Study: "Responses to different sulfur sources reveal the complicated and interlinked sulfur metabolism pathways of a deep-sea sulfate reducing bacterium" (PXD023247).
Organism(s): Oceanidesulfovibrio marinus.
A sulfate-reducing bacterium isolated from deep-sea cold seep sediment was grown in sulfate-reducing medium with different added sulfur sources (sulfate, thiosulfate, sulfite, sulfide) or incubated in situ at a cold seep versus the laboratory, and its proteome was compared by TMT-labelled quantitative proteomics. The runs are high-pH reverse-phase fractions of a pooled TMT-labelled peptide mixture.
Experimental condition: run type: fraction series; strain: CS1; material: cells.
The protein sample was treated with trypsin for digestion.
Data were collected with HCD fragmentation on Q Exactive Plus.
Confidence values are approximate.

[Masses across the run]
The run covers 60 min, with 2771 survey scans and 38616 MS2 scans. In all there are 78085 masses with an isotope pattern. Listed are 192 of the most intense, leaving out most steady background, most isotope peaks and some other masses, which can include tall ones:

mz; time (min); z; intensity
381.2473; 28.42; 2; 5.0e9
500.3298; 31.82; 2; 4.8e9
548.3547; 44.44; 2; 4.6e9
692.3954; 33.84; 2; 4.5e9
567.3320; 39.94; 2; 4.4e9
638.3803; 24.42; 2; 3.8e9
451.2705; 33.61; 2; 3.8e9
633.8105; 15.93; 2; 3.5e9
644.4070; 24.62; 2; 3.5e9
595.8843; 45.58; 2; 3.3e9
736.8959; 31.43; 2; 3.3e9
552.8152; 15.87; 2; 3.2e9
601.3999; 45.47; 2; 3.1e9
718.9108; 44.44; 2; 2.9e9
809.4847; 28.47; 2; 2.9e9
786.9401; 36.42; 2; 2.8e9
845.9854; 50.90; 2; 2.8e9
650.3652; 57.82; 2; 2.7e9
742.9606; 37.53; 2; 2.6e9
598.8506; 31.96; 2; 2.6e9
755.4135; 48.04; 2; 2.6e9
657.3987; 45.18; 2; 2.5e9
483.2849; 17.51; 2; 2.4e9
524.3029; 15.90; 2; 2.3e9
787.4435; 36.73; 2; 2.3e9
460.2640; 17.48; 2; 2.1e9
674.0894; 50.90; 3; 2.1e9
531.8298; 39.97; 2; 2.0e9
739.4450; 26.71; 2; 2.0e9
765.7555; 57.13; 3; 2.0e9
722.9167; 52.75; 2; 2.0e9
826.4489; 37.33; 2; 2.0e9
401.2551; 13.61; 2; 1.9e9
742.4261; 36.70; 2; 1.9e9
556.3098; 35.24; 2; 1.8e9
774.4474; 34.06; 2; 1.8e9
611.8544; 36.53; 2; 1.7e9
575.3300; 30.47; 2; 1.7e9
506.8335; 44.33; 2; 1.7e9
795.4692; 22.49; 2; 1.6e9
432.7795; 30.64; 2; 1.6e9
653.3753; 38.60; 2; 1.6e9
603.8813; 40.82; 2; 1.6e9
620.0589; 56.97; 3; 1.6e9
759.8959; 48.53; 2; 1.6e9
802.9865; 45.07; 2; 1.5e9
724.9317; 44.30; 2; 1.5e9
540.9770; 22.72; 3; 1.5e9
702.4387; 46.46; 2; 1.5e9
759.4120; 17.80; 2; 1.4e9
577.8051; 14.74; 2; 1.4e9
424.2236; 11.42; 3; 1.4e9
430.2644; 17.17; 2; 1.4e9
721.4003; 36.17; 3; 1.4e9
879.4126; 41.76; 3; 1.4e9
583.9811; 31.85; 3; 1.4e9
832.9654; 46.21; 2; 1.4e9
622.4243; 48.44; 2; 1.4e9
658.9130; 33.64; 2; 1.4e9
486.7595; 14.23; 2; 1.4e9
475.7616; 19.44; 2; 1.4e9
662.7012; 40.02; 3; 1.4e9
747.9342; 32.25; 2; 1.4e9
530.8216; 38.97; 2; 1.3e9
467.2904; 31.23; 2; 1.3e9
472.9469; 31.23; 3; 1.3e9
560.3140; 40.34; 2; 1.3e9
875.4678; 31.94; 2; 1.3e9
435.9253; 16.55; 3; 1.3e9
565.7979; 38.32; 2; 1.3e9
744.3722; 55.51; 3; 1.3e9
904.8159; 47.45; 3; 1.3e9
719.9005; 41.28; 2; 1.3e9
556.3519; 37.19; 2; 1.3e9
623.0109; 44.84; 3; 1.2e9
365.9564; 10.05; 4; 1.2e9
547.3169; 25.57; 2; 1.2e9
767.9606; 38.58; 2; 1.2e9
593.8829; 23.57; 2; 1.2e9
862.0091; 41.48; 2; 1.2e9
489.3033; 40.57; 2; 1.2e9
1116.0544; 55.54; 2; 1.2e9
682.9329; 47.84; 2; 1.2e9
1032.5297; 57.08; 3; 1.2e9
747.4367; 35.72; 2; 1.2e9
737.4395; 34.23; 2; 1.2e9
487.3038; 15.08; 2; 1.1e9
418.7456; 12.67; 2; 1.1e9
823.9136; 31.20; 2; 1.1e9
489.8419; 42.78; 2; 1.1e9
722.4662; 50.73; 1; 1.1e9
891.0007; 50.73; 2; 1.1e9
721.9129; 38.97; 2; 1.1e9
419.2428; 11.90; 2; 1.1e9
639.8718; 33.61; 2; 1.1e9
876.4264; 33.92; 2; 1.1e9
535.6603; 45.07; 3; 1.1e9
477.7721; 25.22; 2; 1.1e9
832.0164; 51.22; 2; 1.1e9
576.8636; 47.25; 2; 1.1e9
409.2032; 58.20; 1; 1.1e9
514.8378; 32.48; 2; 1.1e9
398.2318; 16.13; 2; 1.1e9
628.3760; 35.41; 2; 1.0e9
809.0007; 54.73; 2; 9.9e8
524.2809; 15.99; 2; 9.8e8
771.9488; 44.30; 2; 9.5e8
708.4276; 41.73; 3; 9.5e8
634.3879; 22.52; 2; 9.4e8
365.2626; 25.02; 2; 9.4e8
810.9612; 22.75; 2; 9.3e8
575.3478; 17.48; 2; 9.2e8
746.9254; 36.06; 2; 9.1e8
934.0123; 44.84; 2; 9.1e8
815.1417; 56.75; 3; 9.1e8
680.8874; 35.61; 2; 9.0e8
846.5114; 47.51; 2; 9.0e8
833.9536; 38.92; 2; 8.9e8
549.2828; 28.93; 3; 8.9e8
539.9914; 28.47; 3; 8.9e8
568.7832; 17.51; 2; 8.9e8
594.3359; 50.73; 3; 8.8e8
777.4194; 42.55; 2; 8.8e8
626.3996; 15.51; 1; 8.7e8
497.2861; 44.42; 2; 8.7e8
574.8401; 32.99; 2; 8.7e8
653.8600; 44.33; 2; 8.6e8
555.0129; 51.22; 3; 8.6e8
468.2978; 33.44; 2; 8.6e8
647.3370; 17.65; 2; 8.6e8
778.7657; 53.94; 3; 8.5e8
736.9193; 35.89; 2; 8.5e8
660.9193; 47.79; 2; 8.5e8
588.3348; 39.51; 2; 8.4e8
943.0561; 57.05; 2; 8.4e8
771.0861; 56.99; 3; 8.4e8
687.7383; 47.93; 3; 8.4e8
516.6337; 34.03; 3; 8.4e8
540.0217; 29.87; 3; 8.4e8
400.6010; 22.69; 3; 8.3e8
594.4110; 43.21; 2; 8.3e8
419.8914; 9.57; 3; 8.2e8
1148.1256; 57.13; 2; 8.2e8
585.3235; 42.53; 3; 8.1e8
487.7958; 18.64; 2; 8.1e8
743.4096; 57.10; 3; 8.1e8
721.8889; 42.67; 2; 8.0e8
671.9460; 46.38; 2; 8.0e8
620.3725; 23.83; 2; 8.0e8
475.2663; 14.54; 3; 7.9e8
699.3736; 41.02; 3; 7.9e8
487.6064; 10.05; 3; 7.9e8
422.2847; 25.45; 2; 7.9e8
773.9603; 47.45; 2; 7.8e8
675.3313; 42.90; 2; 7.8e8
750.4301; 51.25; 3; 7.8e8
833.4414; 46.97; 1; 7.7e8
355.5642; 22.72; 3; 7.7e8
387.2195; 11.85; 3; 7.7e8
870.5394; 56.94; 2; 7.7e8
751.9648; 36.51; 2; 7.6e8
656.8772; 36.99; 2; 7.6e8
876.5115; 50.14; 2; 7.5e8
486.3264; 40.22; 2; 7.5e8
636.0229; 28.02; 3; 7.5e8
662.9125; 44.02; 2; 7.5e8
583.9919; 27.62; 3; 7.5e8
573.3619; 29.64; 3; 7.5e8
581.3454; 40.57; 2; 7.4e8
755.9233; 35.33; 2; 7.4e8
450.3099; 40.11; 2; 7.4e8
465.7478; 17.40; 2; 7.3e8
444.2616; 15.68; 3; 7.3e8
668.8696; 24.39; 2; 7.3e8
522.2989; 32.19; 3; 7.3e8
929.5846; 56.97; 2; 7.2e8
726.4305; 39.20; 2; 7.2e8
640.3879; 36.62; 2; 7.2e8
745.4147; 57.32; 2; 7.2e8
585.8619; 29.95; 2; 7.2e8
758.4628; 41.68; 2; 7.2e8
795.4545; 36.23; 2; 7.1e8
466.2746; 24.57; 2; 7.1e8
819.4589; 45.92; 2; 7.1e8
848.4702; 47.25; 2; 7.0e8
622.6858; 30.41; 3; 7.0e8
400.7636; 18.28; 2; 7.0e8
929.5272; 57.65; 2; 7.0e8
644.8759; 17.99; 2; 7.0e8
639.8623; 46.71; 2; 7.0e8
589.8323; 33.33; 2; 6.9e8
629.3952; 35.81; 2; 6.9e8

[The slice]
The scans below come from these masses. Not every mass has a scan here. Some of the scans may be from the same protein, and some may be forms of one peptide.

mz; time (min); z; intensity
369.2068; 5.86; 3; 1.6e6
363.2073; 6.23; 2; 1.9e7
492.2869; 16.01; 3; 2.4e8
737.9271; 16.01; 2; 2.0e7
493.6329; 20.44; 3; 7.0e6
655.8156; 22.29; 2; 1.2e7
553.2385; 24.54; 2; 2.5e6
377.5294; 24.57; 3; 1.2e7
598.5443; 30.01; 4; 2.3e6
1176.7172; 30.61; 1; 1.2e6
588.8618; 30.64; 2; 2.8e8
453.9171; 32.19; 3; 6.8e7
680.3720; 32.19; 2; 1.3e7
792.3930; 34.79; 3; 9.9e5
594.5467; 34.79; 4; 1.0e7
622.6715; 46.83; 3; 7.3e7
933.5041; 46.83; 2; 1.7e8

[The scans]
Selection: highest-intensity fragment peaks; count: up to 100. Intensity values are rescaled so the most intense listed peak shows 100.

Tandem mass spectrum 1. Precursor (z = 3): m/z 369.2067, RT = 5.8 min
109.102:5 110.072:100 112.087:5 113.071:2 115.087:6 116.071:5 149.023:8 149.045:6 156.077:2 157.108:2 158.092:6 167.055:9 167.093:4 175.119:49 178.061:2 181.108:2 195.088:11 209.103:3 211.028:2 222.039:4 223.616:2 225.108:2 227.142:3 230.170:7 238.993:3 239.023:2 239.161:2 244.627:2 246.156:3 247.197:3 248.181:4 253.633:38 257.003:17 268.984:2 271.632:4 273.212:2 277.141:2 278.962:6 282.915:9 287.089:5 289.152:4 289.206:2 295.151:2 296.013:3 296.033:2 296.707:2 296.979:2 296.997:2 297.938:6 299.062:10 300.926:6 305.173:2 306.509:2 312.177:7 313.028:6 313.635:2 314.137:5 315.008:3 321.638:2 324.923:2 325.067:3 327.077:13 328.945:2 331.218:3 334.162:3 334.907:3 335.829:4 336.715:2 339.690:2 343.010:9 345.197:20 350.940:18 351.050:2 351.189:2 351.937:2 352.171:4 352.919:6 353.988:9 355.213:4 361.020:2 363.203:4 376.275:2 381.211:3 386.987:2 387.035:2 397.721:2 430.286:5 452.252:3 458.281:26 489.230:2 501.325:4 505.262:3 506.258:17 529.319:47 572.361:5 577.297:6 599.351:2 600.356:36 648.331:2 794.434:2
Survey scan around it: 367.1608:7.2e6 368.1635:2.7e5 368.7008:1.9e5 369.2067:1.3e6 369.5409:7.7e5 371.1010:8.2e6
Best match: (+229.16)-DLAAHGHR
Conf.: 98%
Assignments: 110.07 = Imm-H; 175.12 = y1; 529.32 = b3; 253.63 = y4²⁺; 600.36 = b4; 458.28 = b2; 345.20 = b1; 506.26 = y4; 195.09 = int. HG; 230.17 = intact tag; 312.18 = y2; 577.30 = y5; 158.09 = y1-NH3; 572.36 = a4; 112.09 = Imm-R-NH3; 430.29 = a2; 501.33 = a3; 363.20 = precursor-H2O³⁺; 352.17 = y3-NH3; 289.15 = y5²⁺; 167.09 = int. HG-CO; 209.10 = int. AH; 381.21 = y7²⁺; 397.72 = b6²⁺; 648.33 = y6; 157.11 = y1-H2O; 181.11 = int. AH-CO; 489.23 = y4-NH3; 794.43 = b6; 295.15 = y2-NH3; 351.19 = y3-H2O

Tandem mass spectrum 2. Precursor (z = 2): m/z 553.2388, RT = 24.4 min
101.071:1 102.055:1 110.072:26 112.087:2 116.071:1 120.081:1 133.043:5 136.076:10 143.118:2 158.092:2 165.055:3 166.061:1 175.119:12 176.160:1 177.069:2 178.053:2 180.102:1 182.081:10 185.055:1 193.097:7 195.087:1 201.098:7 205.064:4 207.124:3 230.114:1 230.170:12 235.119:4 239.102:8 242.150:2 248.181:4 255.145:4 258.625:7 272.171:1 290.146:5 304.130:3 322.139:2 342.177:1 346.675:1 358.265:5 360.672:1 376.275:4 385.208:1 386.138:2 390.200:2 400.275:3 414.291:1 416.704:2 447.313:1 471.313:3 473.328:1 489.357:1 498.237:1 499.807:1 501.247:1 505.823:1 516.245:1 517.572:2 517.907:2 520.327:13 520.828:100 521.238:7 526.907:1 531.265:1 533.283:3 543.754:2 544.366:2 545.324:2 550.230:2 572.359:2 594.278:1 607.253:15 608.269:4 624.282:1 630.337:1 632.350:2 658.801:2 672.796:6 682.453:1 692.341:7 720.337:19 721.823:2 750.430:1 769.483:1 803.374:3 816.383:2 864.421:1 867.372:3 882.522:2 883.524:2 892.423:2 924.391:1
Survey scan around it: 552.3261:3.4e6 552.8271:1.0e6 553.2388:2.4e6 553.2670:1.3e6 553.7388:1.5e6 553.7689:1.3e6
Best match: (+229.16)-C(+57.02)C(+57.02)GLM(+15.99)GY
Conf.: 99%
Assignments: 720.34 = b4; 607.25 = b3; 230.17 = intact tag; 136.08 = Imm-Y; 182.08 = y1; 239.10 = y2; 692.34 = a4; 521.24 = precursor-CH4SO²⁺; 133.04 = Imm-C(cam); 867.37 = b5; 803.37 = b5-CH4SO; 322.14 = y3-CH4SO; 550.23 = b2; 390.20 = b1; 386.14 = y3; 924.39 = b6

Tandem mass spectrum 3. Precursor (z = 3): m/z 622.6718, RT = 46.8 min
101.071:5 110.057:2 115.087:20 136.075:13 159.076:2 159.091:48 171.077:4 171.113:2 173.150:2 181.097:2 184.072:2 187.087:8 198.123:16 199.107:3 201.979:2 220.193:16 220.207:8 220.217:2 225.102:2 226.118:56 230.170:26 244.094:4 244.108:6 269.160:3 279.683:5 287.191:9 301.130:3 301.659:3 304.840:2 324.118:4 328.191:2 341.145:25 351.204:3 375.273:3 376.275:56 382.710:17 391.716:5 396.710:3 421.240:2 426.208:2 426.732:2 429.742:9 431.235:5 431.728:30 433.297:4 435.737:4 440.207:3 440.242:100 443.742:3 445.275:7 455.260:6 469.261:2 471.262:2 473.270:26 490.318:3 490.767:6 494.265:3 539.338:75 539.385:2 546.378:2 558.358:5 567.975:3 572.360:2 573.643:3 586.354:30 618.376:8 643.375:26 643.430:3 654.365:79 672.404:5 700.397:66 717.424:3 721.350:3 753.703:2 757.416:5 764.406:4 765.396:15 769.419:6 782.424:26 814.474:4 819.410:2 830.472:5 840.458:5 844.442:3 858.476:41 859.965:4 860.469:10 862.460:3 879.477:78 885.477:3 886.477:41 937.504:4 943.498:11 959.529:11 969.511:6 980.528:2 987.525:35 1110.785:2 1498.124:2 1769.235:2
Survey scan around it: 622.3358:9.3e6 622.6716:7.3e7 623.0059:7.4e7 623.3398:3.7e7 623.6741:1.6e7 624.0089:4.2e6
Best match: (+229.16)-GWIGGWTPQDYK(+229.16)
Conf.: 99%
Assignments: 440.24 = y5²⁺; 654.37 = y3; 879.48 = y5; 539.34 = y2; 700.40 = b5; 376.28 = y1; 226.12 = int. PQ; 159.09 = Imm-W; 886.48 = b6; 858.48 = a6; 987.53 = b7; 586.35 = b3; 431.73 = y5-NH3²⁺; 230.17 = intact tag; 473.27 = b2; 782.42 = y4; 643.38 = b4; 341.15 = int. PQD; 382.71 = y4-H2O²⁺; 198.12 = int. PQ-CO; 765.40 = y4-NH3; 136.08 = Imm-Y; 959.53 = a7; 287.19 = b1; 445.28 = a2; 455.26 = b2-H2O; 969.51 = b7-H2O; 490.77 = y6²⁺; 244.11 = int. GW; 431.24 = y5-H2O²⁺; 391.72 = y4²⁺; 101.07 = Imm-Q; 672.40 = a5; 558.36 = a3; 764.41 = y4-H2O; 244.09 = int. QD; 301.13 = int. GGW; 199.11 = int. TP; 980.53 = y6; 181.10 = int. TP-H2O; 171.11 = int. IG

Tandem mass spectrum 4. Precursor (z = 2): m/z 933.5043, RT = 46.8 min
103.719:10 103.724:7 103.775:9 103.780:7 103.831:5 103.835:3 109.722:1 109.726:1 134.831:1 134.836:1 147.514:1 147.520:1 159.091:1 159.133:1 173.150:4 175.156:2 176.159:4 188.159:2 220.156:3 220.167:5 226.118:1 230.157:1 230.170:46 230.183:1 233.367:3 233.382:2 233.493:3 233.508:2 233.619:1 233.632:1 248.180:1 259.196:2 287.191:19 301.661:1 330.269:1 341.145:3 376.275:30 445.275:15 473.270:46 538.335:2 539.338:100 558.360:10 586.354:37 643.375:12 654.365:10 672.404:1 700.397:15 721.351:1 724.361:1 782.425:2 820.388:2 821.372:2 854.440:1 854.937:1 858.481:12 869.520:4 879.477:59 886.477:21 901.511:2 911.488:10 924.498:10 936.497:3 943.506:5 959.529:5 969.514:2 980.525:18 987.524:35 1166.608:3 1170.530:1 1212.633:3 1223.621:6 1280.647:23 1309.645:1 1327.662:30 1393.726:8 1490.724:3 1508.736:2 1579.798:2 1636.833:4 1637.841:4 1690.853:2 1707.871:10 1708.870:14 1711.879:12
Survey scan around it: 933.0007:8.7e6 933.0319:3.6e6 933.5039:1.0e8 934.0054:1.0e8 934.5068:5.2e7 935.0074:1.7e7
The same neutral mass as scan 3, at another charge and at about the same time. The peaks in common include that scan's b6, b7, y1, y2, y3, y4, y5 and y6.
Best match: (+229.16)-GWIGGWTPQDYK(+229.16)
Conf.: 99%
Assignments: 539.34 = y2; 879.48 = y5; 230.17 = intact tag; 473.27 = b2; 586.35 = b3; 987.52 = b7; 376.28 = y1; 1327.66 = b10; 1280.65 = y9; 886.48 = b6; 287.19 = b1; 980.53 = y6; 700.40 = b5; 445.28 = a2; 858.48 = a6; 643.38 = b4; 558.36 = a3; 654.37 = y3; 924.50 = precursor-H2O²⁺; 1393.73 = y10; 1223.62 = y8; 959.53 = a7; 341.15 = int. PQD; 1212.63 = b9; 1490.72 = b11; 1166.61 = y7; 259.20 = a1; 969.51 = b7-H2O; 1579.80 = y11; 782.43 = y4; 672.40 = a5; 1309.65 = b10-H2O; 159.09 = Imm-W; 226.12 = int. PQ

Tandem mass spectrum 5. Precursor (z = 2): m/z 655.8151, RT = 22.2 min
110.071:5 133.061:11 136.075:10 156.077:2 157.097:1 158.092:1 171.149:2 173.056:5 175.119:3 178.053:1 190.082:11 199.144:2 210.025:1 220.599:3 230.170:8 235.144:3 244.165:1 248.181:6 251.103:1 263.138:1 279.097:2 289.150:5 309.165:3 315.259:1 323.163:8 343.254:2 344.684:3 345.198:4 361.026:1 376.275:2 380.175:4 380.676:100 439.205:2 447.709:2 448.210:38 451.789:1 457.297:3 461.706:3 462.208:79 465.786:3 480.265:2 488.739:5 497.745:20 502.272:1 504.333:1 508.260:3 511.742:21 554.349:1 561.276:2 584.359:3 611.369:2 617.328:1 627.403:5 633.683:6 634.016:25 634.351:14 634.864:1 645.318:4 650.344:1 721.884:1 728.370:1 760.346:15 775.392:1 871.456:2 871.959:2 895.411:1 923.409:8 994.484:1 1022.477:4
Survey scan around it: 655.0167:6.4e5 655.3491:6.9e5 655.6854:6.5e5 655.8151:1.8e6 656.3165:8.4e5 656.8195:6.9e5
Best match: (+229.16)-DYHDYVVGN
Conf.: 99%
Assignments: 380.68 = b4²⁺; 462.21 = b5²⁺; 511.74 = b6²⁺; 760.35 = b4; 133.06 = y1; 190.08 = y2; 136.08 = Imm-Y; 923.41 = b5; 230.17 = intact tag; 173.06 = y2-NH3; 110.07 = Imm-H; 289.15 = y3; 645.32 = b3; 1022.48 = b6; 345.20 = b1; 508.26 = b2; 235.14 = int. YV-CO; 279.10 = int. DY; 171.15 = int. VV-CO; 480.27 = a2; 199.14 = int. VV; 561.28 = b7²⁺; 251.10 = int. DY-CO; 263.14 = int. YV; 617.33 = a3; 895.41 = a5; 994.48 = a6; 157.10 = int. VG

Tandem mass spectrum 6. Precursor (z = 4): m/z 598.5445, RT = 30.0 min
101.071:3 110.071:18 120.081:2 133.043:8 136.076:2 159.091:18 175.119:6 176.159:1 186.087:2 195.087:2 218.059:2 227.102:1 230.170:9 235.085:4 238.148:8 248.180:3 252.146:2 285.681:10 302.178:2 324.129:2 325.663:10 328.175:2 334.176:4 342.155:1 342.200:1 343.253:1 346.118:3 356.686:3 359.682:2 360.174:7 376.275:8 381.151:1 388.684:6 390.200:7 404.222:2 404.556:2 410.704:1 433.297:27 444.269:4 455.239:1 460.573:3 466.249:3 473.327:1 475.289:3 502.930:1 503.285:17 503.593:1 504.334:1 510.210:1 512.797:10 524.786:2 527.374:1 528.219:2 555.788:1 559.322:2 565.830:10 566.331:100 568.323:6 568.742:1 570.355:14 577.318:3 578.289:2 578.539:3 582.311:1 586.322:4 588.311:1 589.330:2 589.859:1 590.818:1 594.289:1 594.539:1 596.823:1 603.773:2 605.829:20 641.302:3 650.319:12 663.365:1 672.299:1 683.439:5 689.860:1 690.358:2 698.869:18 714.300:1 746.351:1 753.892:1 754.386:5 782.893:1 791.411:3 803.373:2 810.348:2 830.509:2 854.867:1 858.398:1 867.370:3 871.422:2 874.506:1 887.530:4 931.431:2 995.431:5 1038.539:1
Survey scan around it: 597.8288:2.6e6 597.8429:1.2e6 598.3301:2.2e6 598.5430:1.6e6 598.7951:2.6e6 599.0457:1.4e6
Best match: (+229.16)-C(+57.02)IM(+15.99)C(+57.02)GQWGEHGFLHGK(+229.16)
Conf.: 99%
Assignments: 433.30 = y2; 605.83 = y9²⁺; 110.07 = Imm-H; 159.09 = Imm-W; 698.87 = y10²⁺; 503.29 = b2; 570.36 = y3; 650.32 = b3; 512.80 = y7²⁺; 285.68 = y3²⁺; 230.17 = intact tag; 376.28 = y1; 133.04 = Imm-C(cam); 390.20 = b1; 754.39 = y11-NH3²⁺; 683.44 = y4; 995.43 = b6; 444.27 = y6²⁺; 887.53 = y6; 586.32 = b3-CH4SO; 577.32 = y8²⁺; 101.07 = Imm-Q; 791.41 = y12²⁺; 466.25 = y10³⁺; 346.12 = int. C(+57.02)GQ; 475.29 = a2; 867.37 = b5; 810.35 = b4; 120.08 = Imm-F; 931.43 = b6-CH4SO; 218.06 = int. C(+57.02)G; 830.51 = y5; 871.42 = y13²⁺; 404.56 = y9³⁺+i; 404.22 = y9³⁺; 186.09 = int. GQ; 803.37 = b5-CH4SO; 690.36 = y10-NH3²⁺; 324.13 = int. GEH; 195.09 = int. HG; 782.89 = y12-NH3²⁺; 342.20 = y7³⁺; 753.89 = y11-H2O²⁺; 746.35 = b4-CH4SO; 381.15 = int. GEHG; 342.16 = int. HGF; 594.29 = precursor-NH3⁴⁺; 594.54 = precursor-NH3⁴⁺+i; 455.24 = int. HGFL; 689.86 = y10-H2O²⁺; 596.82 = y9-H2O²⁺; 854.87 = b12²⁺; 510.21 = int. WGEH

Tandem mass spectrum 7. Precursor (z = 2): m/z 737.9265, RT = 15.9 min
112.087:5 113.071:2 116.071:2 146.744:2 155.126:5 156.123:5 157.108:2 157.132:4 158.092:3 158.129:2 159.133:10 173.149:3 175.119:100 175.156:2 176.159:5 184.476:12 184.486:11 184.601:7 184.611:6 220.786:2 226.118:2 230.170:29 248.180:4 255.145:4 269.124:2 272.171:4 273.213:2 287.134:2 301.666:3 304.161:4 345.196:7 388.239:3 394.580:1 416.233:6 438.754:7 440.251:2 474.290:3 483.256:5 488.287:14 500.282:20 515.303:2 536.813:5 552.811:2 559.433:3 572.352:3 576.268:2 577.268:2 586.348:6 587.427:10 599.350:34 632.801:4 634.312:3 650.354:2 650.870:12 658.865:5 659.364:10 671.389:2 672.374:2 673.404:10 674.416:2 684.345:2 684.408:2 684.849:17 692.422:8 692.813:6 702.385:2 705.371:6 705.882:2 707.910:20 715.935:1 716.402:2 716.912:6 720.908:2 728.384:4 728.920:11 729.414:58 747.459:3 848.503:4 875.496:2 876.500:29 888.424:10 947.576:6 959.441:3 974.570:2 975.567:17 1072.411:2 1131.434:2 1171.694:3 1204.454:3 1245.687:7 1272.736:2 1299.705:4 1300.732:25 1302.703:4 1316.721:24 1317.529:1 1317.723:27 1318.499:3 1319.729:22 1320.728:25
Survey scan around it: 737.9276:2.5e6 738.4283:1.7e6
Best match: (+229.16)-K(+229.16)C(+57.02)EVPVER
Conf.: 99%
Assignments: 175.12 = y1; 729.41 = precursor-NH3²⁺; 599.35 = y5; 876.50 = b3; 230.17 = intact tag; 1300.73 = b7; 500.28 = y4; 975.57 = b4; 488.29 = b4²⁺; 650.87 = b7²⁺; 728.92 = precursor-H2O²⁺; 888.42 = y7; 587.43 = b1; 586.35 = b6²⁺; 947.58 = a4; 536.81 = b5²⁺; 483.26 = y4-NH3; 112.09 = Imm-R-NH3; 304.16 = y2; 848.50 = a3; 158.09 = y1-NH3; 747.46 = b2; 1171.69 = b6; 559.43 = a1; 287.13 = y2-NH3; 1272.74 = a7; 157.11 = y1-H2O

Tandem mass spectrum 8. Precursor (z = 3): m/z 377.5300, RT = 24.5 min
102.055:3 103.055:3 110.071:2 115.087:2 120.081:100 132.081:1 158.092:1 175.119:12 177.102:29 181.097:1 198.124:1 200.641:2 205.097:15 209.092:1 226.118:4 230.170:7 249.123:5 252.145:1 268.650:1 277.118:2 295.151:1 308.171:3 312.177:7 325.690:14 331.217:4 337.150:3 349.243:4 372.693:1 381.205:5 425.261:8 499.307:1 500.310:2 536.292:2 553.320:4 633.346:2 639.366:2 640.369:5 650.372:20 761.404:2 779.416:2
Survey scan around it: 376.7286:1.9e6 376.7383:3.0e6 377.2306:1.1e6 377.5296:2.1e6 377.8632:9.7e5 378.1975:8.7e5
Best match: FGFEPQLHR
Conf.: 99%
Assignments: 120.08 = Imm-F; 177.10 = a2; 650.37 = y5; 205.10 = b2; 325.69 = y5²⁺; 175.12 = y1; 425.26 = y3; 312.18 = y2; 249.12 = int. FE-CO; 381.21 = y6-H2O²⁺; 553.32 = y4; 226.12 = int. PQ; 102.06 = Imm-E; 779.42 = y6; 536.29 = y4-NH3; 110.07 = Imm-H; 761.40 = y6-H2O; 277.12 = int. FE; 633.35 = y5-NH3; 158.09 = y1-NH3; 268.65 = y4-NH3²⁺; 295.15 = y2-NH3; 198.12 = int. PQ-CO

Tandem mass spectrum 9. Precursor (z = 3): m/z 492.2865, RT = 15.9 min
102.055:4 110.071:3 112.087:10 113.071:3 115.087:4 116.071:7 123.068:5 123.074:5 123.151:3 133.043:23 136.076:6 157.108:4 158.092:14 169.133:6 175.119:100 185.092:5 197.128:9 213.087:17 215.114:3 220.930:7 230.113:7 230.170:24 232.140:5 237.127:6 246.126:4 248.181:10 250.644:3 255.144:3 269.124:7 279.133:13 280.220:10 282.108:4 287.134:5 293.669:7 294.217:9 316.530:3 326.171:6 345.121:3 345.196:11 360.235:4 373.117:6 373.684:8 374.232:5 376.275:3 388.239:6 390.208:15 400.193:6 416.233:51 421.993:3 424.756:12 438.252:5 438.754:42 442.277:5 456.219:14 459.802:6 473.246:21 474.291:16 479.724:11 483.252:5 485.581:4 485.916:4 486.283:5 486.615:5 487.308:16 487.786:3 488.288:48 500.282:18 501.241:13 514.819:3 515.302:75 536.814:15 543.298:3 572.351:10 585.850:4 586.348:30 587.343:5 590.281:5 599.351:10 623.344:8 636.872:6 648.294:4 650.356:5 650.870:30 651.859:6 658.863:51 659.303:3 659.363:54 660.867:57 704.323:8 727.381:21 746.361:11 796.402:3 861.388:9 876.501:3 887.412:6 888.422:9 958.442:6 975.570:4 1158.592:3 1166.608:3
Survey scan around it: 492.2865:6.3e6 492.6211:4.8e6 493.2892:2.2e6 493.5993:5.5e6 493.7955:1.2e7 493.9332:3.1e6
Same neutral mass as scan 7, at another charge and at about the same time. The peaks in common include that scan's b4²⁺, b5²⁺, b6²⁺, b7²⁺, y1, y4, y5 and y7.
Best match: (+229.16)-K(+229.16)C(+57.02)EVPVER
Conf.: 99%
Assignments: 175.12 = y1; 488.29 = b4²⁺; 438.75 = b3²⁺; 586.35 = b6²⁺; 650.87 = b7²⁺; 230.17 = intact tag; 133.04 = Imm-C(cam); 500.28 = y4; 536.81 = b5²⁺; 158.09 = y1-NH3; 112.09 = Imm-R-NH3; 599.35 = y5; 294.22 = b1²⁺; 888.42 = y7; 326.17 = int. EVP; 374.23 = b2²⁺; 486.62 = precursor-NH3³⁺; 486.28 = precursor-H2O³⁺; 287.13 = y2-NH3; 483.25 = y4-NH3; 102.06 = Imm-E; 975.57 = b4; 157.11 = y1-H2O; 876.50 = b3; 250.64 = y4²⁺

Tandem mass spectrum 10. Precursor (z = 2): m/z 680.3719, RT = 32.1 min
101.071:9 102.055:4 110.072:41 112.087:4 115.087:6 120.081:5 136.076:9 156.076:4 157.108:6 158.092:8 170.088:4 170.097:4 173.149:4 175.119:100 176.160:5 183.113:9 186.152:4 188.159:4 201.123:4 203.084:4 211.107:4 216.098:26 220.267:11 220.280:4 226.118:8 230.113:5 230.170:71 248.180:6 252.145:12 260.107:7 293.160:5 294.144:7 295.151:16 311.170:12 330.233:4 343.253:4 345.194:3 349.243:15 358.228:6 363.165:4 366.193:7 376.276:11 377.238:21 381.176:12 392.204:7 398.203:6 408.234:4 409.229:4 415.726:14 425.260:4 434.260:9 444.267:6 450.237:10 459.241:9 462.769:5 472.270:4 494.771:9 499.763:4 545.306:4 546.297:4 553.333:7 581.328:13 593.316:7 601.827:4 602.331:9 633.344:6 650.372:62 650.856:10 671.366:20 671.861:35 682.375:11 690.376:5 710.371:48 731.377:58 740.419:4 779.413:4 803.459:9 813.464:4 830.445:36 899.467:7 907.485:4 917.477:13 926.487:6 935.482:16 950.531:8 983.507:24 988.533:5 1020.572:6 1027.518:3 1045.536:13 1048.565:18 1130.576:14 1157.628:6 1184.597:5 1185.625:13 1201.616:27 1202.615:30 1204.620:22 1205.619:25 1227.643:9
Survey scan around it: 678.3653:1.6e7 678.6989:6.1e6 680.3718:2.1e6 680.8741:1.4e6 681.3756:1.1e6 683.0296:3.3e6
Against scan 8, this peptide measures about 229.16 Da heavier. The peaks in common include scan 8's y1, y3, y5 and y6. Shifted by that mass: that scan's b2 to 434.26.
Best match: (+229.16)-FGFEPQLHR
Conf.: 99%
Assignments: 175.12 = y1; 230.17 = intact tag; 650.37 = y5; 710.37 = b4; 110.07 = Imm-H; 671.86 = precursor-NH3²⁺; 983.51 = y8; 377.24 = b1; 671.37 = precursor-H2O²⁺; 1048.57 = b7; 295.15 = y2-NH3; 935.48 = b6; 349.24 = a1; 581.33 = b3; 917.48 = b6-H2O; 1185.63 = b8; 682.38 = a4; 434.26 = b2; 101.07 = Imm-Q; 226.12 = int. PQ; 158.09 = y1-NH3; 593.32 = b8²⁺; 553.33 = a3; 633.34 = y5-NH3; 1020.57 = a7; 157.11 = y1-H2O; 926.49 = y7; 1157.63 = a8; 120.08 = Imm-F; 112.09 = Imm-R-NH3; 408.23 = y3-NH3; 102.06 = Imm-E; 425.26 = y3; 779.41 = y6; 907.49 = a6

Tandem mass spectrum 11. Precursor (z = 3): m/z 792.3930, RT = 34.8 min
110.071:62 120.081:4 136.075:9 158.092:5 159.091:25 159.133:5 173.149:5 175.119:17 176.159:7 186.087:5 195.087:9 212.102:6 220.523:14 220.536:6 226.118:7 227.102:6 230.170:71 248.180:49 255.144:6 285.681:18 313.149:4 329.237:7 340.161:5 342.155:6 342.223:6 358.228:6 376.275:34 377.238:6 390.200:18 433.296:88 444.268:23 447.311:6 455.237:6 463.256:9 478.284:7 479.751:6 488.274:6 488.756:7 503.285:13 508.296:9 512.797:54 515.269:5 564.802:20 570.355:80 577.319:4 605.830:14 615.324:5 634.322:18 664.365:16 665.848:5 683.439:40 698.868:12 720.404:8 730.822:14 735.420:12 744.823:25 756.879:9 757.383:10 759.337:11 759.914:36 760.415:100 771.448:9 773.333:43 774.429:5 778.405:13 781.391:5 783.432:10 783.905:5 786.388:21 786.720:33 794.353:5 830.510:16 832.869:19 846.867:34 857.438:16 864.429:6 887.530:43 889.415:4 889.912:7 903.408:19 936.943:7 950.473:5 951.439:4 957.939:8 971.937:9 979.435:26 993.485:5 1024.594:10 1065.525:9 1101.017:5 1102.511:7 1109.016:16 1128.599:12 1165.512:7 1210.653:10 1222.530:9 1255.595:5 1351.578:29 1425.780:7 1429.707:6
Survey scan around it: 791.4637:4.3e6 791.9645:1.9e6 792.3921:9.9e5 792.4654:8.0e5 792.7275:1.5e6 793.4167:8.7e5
Relative to scan 6, this peptide measures about 15.99 Da lighter. The peaks in common include scan 6's y4, y5, y6, y6²⁺, y7²⁺, y8²⁺, y9²⁺ and y10²⁺. Shifted by that mass, divided by the ion's charge: scan 6's b3 to 634.32, b4 to 794.35, b6 to 979.44, b12²⁺ to 846.87.
Best match: (+229.16)-C(+57.02)IMC(+57.02)GQWGEHGFLHGK(+229.16)
Conf.: 99%
Assignments: 433.30 = y2; 570.36 = y3; 230.17 = intact tag; 110.07 = Imm-H; 512.80 = y7²⁺; 887.53 = y6; 773.33 = b11²⁺; 683.44 = y4; 846.87 = b12²⁺; 376.28 = y1; 786.72 = precursor-NH3³⁺; 1351.58 = b9; 979.44 = b6; 159.09 = Imm-W; 744.82 = b10²⁺; 444.27 = y6²⁺; 786.39 = precursor-H2O³⁺; 903.41 = b13²⁺; 285.68 = y3²⁺; 634.32 = b3; 390.20 = b1; 830.51 = y5; 605.83 = y9²⁺; 503.29 = b2; 698.87 = y10²⁺; 1024.59 = y7; 1210.65 = y9; 195.09 = int. HG; 1222.53 = b8; 971.94 = b14²⁺; 936.94 = y14²⁺; 1165.51 = b7; 455.24 = int. HGFL; 342.16 = int. HGF; 342.22 = y4²⁺; 794.35 = b4; 186.09 = int. GQ; 993.49 = y15²⁺; 158.09 = int. GQ-CO; 577.32 = y8²⁺; 951.44 = a6; 120.08 = Imm-F

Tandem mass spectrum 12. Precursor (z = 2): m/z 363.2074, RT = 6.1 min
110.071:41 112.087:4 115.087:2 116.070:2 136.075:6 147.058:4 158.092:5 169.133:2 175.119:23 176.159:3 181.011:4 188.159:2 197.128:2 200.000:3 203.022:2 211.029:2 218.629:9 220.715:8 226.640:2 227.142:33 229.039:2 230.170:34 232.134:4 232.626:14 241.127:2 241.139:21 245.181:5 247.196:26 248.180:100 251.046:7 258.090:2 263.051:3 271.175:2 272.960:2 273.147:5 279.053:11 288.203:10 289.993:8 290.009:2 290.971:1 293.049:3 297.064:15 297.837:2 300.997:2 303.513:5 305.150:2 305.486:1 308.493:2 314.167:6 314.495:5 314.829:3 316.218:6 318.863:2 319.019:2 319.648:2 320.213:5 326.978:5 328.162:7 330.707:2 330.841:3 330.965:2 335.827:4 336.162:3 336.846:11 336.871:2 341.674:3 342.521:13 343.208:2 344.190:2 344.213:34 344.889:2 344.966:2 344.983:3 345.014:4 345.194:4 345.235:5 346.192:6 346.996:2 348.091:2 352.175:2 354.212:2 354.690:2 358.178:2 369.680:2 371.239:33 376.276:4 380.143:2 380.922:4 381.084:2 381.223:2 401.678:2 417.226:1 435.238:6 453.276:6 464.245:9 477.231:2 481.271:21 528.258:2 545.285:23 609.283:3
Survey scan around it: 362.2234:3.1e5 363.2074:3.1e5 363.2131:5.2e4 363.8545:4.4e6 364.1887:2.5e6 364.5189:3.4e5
Best match: unknown

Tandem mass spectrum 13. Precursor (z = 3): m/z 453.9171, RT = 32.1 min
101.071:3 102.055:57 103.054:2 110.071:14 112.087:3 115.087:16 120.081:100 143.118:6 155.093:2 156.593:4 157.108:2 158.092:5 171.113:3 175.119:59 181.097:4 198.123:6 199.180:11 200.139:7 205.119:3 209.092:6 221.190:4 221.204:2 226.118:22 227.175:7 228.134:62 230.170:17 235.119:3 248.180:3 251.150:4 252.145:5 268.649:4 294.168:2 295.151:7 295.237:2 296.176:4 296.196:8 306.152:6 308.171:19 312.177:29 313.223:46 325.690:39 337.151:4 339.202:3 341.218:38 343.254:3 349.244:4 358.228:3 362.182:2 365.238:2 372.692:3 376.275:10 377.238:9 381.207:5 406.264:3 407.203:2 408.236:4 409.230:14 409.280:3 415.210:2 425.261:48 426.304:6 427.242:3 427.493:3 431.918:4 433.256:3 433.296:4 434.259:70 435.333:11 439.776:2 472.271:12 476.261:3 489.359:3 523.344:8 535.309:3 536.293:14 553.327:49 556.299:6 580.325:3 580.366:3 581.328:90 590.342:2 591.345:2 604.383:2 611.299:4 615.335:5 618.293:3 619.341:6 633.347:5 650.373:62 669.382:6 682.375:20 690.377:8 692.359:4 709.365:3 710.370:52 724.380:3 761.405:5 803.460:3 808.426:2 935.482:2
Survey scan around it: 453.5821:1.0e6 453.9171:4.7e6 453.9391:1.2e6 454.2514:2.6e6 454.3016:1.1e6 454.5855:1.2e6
Same neutral mass as scan 10, at another charge and at about the same time. Recurring here: scan 10's b1, b2, b3, b4, b6, y1, y3 and y5.
Best match: (+229.16)-FGFEPQLHR
Conf.: 99%
Assignments: 120.08 = Imm-F; 581.33 = b3; 434.26 = b2; 650.37 = y5; 175.12 = y1; 102.06 = Imm-E; 710.37 = b4; 425.26 = y3; 325.69 = y5²⁺; 312.18 = y2; 226.12 = int. PQ; 682.38 = a4; 230.17 = intact tag; 536.29 = y4-NH3; 110.07 = Imm-H; 377.24 = b1; 295.15 = y2-NH3; 198.12 = int. PQ-CO; 633.35 = y5-NH3; 761.41 = y6-H2O; 381.21 = y6-H2O²⁺; 158.09 = y1-NH3; 268.65 = y4-NH3²⁺; 408.24 = y3-NH3; 156.59 = y2²⁺; 251.15 = int. LH; 349.24 = a1; 692.36 = b4-H2O; 476.26 = int. PQLH; 339.20 = int. PQL; 535.31 = y4-H2O; 101.07 = Imm-Q; 406.26 = a2; 112.09 = Imm-R-NH3; 294.17 = y2-H2O; 935.48 = b6; 157.11 = y1-H2O

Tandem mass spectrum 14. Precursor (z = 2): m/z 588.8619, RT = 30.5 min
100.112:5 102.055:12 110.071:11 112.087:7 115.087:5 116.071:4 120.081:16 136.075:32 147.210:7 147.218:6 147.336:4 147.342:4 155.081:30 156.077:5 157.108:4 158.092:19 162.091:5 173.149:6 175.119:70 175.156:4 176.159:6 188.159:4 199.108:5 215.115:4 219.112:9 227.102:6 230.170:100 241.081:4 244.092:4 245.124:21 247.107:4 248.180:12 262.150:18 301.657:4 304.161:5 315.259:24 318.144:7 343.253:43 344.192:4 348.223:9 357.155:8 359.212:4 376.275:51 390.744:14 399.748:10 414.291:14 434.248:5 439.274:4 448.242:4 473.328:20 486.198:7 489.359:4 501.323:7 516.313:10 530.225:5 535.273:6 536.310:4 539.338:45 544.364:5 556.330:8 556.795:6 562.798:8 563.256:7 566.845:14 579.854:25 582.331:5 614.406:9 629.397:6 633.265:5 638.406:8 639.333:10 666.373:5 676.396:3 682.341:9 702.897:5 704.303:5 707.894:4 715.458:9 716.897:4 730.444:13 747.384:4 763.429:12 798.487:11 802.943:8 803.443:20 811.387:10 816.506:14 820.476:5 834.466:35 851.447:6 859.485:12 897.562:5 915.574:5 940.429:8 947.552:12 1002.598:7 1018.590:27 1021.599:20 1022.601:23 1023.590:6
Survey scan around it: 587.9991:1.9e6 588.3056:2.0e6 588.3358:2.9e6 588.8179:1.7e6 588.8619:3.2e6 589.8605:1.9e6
Best match: (+229.16)-IASLTTVSR
Conf.: 99%
Assignments: 230.17 = intact tag; 175.12 = y1; 343.25 = b1; 834.47 = y8; 579.85 = precursor-H2O²⁺; 315.26 = a1; 245.12 = y2-NH3; 473.33 = a3; 158.09 = y1-NH3; 262.15 = y2; 414.29 = b2; 816.51 = b6; 763.43 = y7; 798.49 = b6-H2O; 614.41 = b4; 715.46 = b5; 501.32 = b3; 112.09 = Imm-R-NH3; 1002.60 = b8; 897.56 = b7-H2O; 915.57 = b7; 157.11 = y1-H2O; 344.19 = y3-NH3; 676.40 = y6

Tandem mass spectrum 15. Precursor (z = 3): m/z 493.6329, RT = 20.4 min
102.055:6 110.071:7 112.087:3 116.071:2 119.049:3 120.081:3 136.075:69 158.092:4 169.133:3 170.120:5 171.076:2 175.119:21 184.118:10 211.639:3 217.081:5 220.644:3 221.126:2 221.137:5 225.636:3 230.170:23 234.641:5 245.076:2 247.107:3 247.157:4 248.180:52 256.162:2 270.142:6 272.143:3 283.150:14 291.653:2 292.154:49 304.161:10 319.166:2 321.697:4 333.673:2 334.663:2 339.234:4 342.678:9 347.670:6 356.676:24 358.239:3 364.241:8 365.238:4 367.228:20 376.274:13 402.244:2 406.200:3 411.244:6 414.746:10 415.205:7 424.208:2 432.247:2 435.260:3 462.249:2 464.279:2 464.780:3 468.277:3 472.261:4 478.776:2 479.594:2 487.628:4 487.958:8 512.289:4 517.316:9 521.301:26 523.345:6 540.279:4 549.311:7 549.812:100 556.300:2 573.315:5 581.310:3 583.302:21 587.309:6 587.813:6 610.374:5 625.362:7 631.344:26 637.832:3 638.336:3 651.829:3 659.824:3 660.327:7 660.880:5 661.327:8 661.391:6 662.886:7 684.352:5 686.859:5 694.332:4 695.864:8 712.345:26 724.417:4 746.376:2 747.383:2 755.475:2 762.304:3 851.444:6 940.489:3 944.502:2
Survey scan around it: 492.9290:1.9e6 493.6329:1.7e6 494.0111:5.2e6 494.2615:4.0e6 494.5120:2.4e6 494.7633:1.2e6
Best match: (+229.16)-RAQGINSFK(+229.16)
Conf.: 70%
Assignments: 230.17 = intact tag; 376.27 = y1; 487.96 = precursor-NH3³⁺; 625.36 = b4-NH3; 523.35 = y2; 610.37 = y3; 724.42 = y4; 321.70 = b4²⁺; 487.63 = precursor-H2O³⁺; 220.64 = b2-NH3²⁺; 112.09 = Imm-R-NH3; 435.26 = b6²⁺; 120.08 = Imm-F; 755.48 = b5; 478.78 = b7²⁺

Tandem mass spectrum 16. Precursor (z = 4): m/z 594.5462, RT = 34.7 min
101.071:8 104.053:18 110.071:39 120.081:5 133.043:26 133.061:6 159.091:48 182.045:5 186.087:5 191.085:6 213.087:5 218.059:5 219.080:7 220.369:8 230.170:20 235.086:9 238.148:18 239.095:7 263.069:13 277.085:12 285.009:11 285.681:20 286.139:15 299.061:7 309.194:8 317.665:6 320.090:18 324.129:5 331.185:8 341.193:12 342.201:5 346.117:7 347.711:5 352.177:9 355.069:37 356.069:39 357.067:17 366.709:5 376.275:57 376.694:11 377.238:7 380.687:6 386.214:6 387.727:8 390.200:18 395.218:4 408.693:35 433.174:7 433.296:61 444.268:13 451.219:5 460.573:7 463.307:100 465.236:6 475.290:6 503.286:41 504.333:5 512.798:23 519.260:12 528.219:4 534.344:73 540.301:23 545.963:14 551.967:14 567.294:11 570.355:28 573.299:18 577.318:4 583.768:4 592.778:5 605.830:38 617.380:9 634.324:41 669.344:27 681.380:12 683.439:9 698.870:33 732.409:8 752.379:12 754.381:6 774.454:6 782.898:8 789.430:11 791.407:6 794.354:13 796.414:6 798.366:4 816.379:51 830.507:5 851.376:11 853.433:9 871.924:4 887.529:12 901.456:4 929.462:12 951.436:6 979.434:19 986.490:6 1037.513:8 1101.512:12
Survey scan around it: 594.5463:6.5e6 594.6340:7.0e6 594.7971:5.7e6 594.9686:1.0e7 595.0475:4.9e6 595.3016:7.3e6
The same neutral mass as scan 11, at another charge and at about the same time. Shared peaks include scan 11's y4, y5, y6, y6²⁺, y7²⁺, y8²⁺, y9²⁺ and y10²⁺.
Best match: (+229.16)-C(+57.02)IMC(+57.02)GQWGEHGFLHGK(+229.16)
Conf.: 99%
Assignments: 433.30 = y2; 376.28 = y1; 159.09 = Imm-W; 503.29 = b2; 634.32 = b3; 110.07 = Imm-H; 605.83 = y9²⁺; 698.87 = y10²⁺; 570.36 = y3; 133.04 = Imm-C(cam); 512.80 = y7²⁺; 230.17 = intact tag; 285.68 = y3²⁺; 979.43 = b6; 104.05 = Imm-M; 390.20 = b1; 444.27 = y6²⁺; 794.35 = b4; 887.53 = y6; 851.38 = b5; 683.44 = y4; 101.07 = Imm-Q; 782.90 = y12-NH3²⁺; 346.12 = int. C(+57.02)GQ; 475.29 = a2; 951.44 = a6; 791.41 = y12²⁺; 754.38 = y11-NH3²⁺; 342.20 = y7³⁺; 830.51 = y5; 324.13 = int. GEH; 120.08 = Imm-F; 577.32 = y8²⁺
Probably co-isolated: (+229.16)-FYEM(+15.99)LGDM(+15.99)ASK(+229.16), 3+, precursor 594.63. Ions: 463.31 = y2; 534.34 = y3; 540.30 = b2; 669.34 = b3; 681.38 = y4; 816.38 = b4; 853.43 = y6; 929.46 = b5; 986.49 = b6; 1101.51 = b7

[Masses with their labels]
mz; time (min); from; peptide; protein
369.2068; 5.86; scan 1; (+229.16)-DLAAHGHR; Radical SAM protein (A0ABX6NEE4)
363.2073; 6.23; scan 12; unassigned; -
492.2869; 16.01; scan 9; (+229.16)-K(+229.16)C(+57.02)EVPVER; Radical SAM protein (A0ABX6NEE4)
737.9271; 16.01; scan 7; (+229.16)-K(+229.16)C(+57.02)EVPVER; Radical SAM protein (A0ABX6NEE4)
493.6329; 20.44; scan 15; (+229.16)-RAQGINSFK(+229.16) (uncertain); Radical SAM protein (A0ABX6NEE4), if the peptide is right
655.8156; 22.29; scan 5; (+229.16)-DYHDYVVGN; Radical SAM protein (A0ABX6NEE4)
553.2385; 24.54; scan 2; (+229.16)-C(+57.02)C(+57.02)GLM(+15.99)GY; Radical SAM protein (A0ABX6NEE4)
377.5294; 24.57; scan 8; FGFEPQLHR; Radical SAM protein (A0ABX6NEE4)
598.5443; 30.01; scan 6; (+229.16)-C(+57.02)IM(+15.99)C(+57.02)GQWGEHGFLHGK(+229.16); Radical SAM protein (A0ABX6NEE4)
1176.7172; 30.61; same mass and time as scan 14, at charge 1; (+229.16)-IASLTTVSR; Radical SAM protein (A0ABX6NEE4)
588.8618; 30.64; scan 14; (+229.16)-IASLTTVSR; Radical SAM protein (A0ABX6NEE4)
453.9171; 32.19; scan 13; (+229.16)-FGFEPQLHR; Radical SAM protein (A0ABX6NEE4)
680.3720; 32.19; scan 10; (+229.16)-FGFEPQLHR; Radical SAM protein (A0ABX6NEE4)
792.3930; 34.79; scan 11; (+229.16)-C(+57.02)IMC(+57.02)GQWGEHGFLHGK(+229.16); Radical SAM protein (A0ABX6NEE4)
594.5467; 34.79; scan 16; (+229.16)-C(+57.02)IMC(+57.02)GQWGEHGFLHGK(+229.16); Radical SAM protein (A0ABX6NEE4)
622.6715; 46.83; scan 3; (+229.16)-GWIGGWTPQDYK(+229.16); Radical SAM protein (A0ABX6NEE4)
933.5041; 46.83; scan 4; (+229.16)-GWIGGWTPQDYK(+229.16); Radical SAM protein (A0ABX6NEE4)

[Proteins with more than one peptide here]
- Scans 1, 2, 3, 4, 5, 6, 7, 8, 9, 10, 11, 13, 14 and 16: 8 peptides of Radical SAM protein (E8L03_05555, A0ABX6NEE4). These scans cover residues 69-84, 91-98, 105-112, 214-222, 266-286, 355-363 and 397-403 of its 403 residues. Scan 15 may belong here too.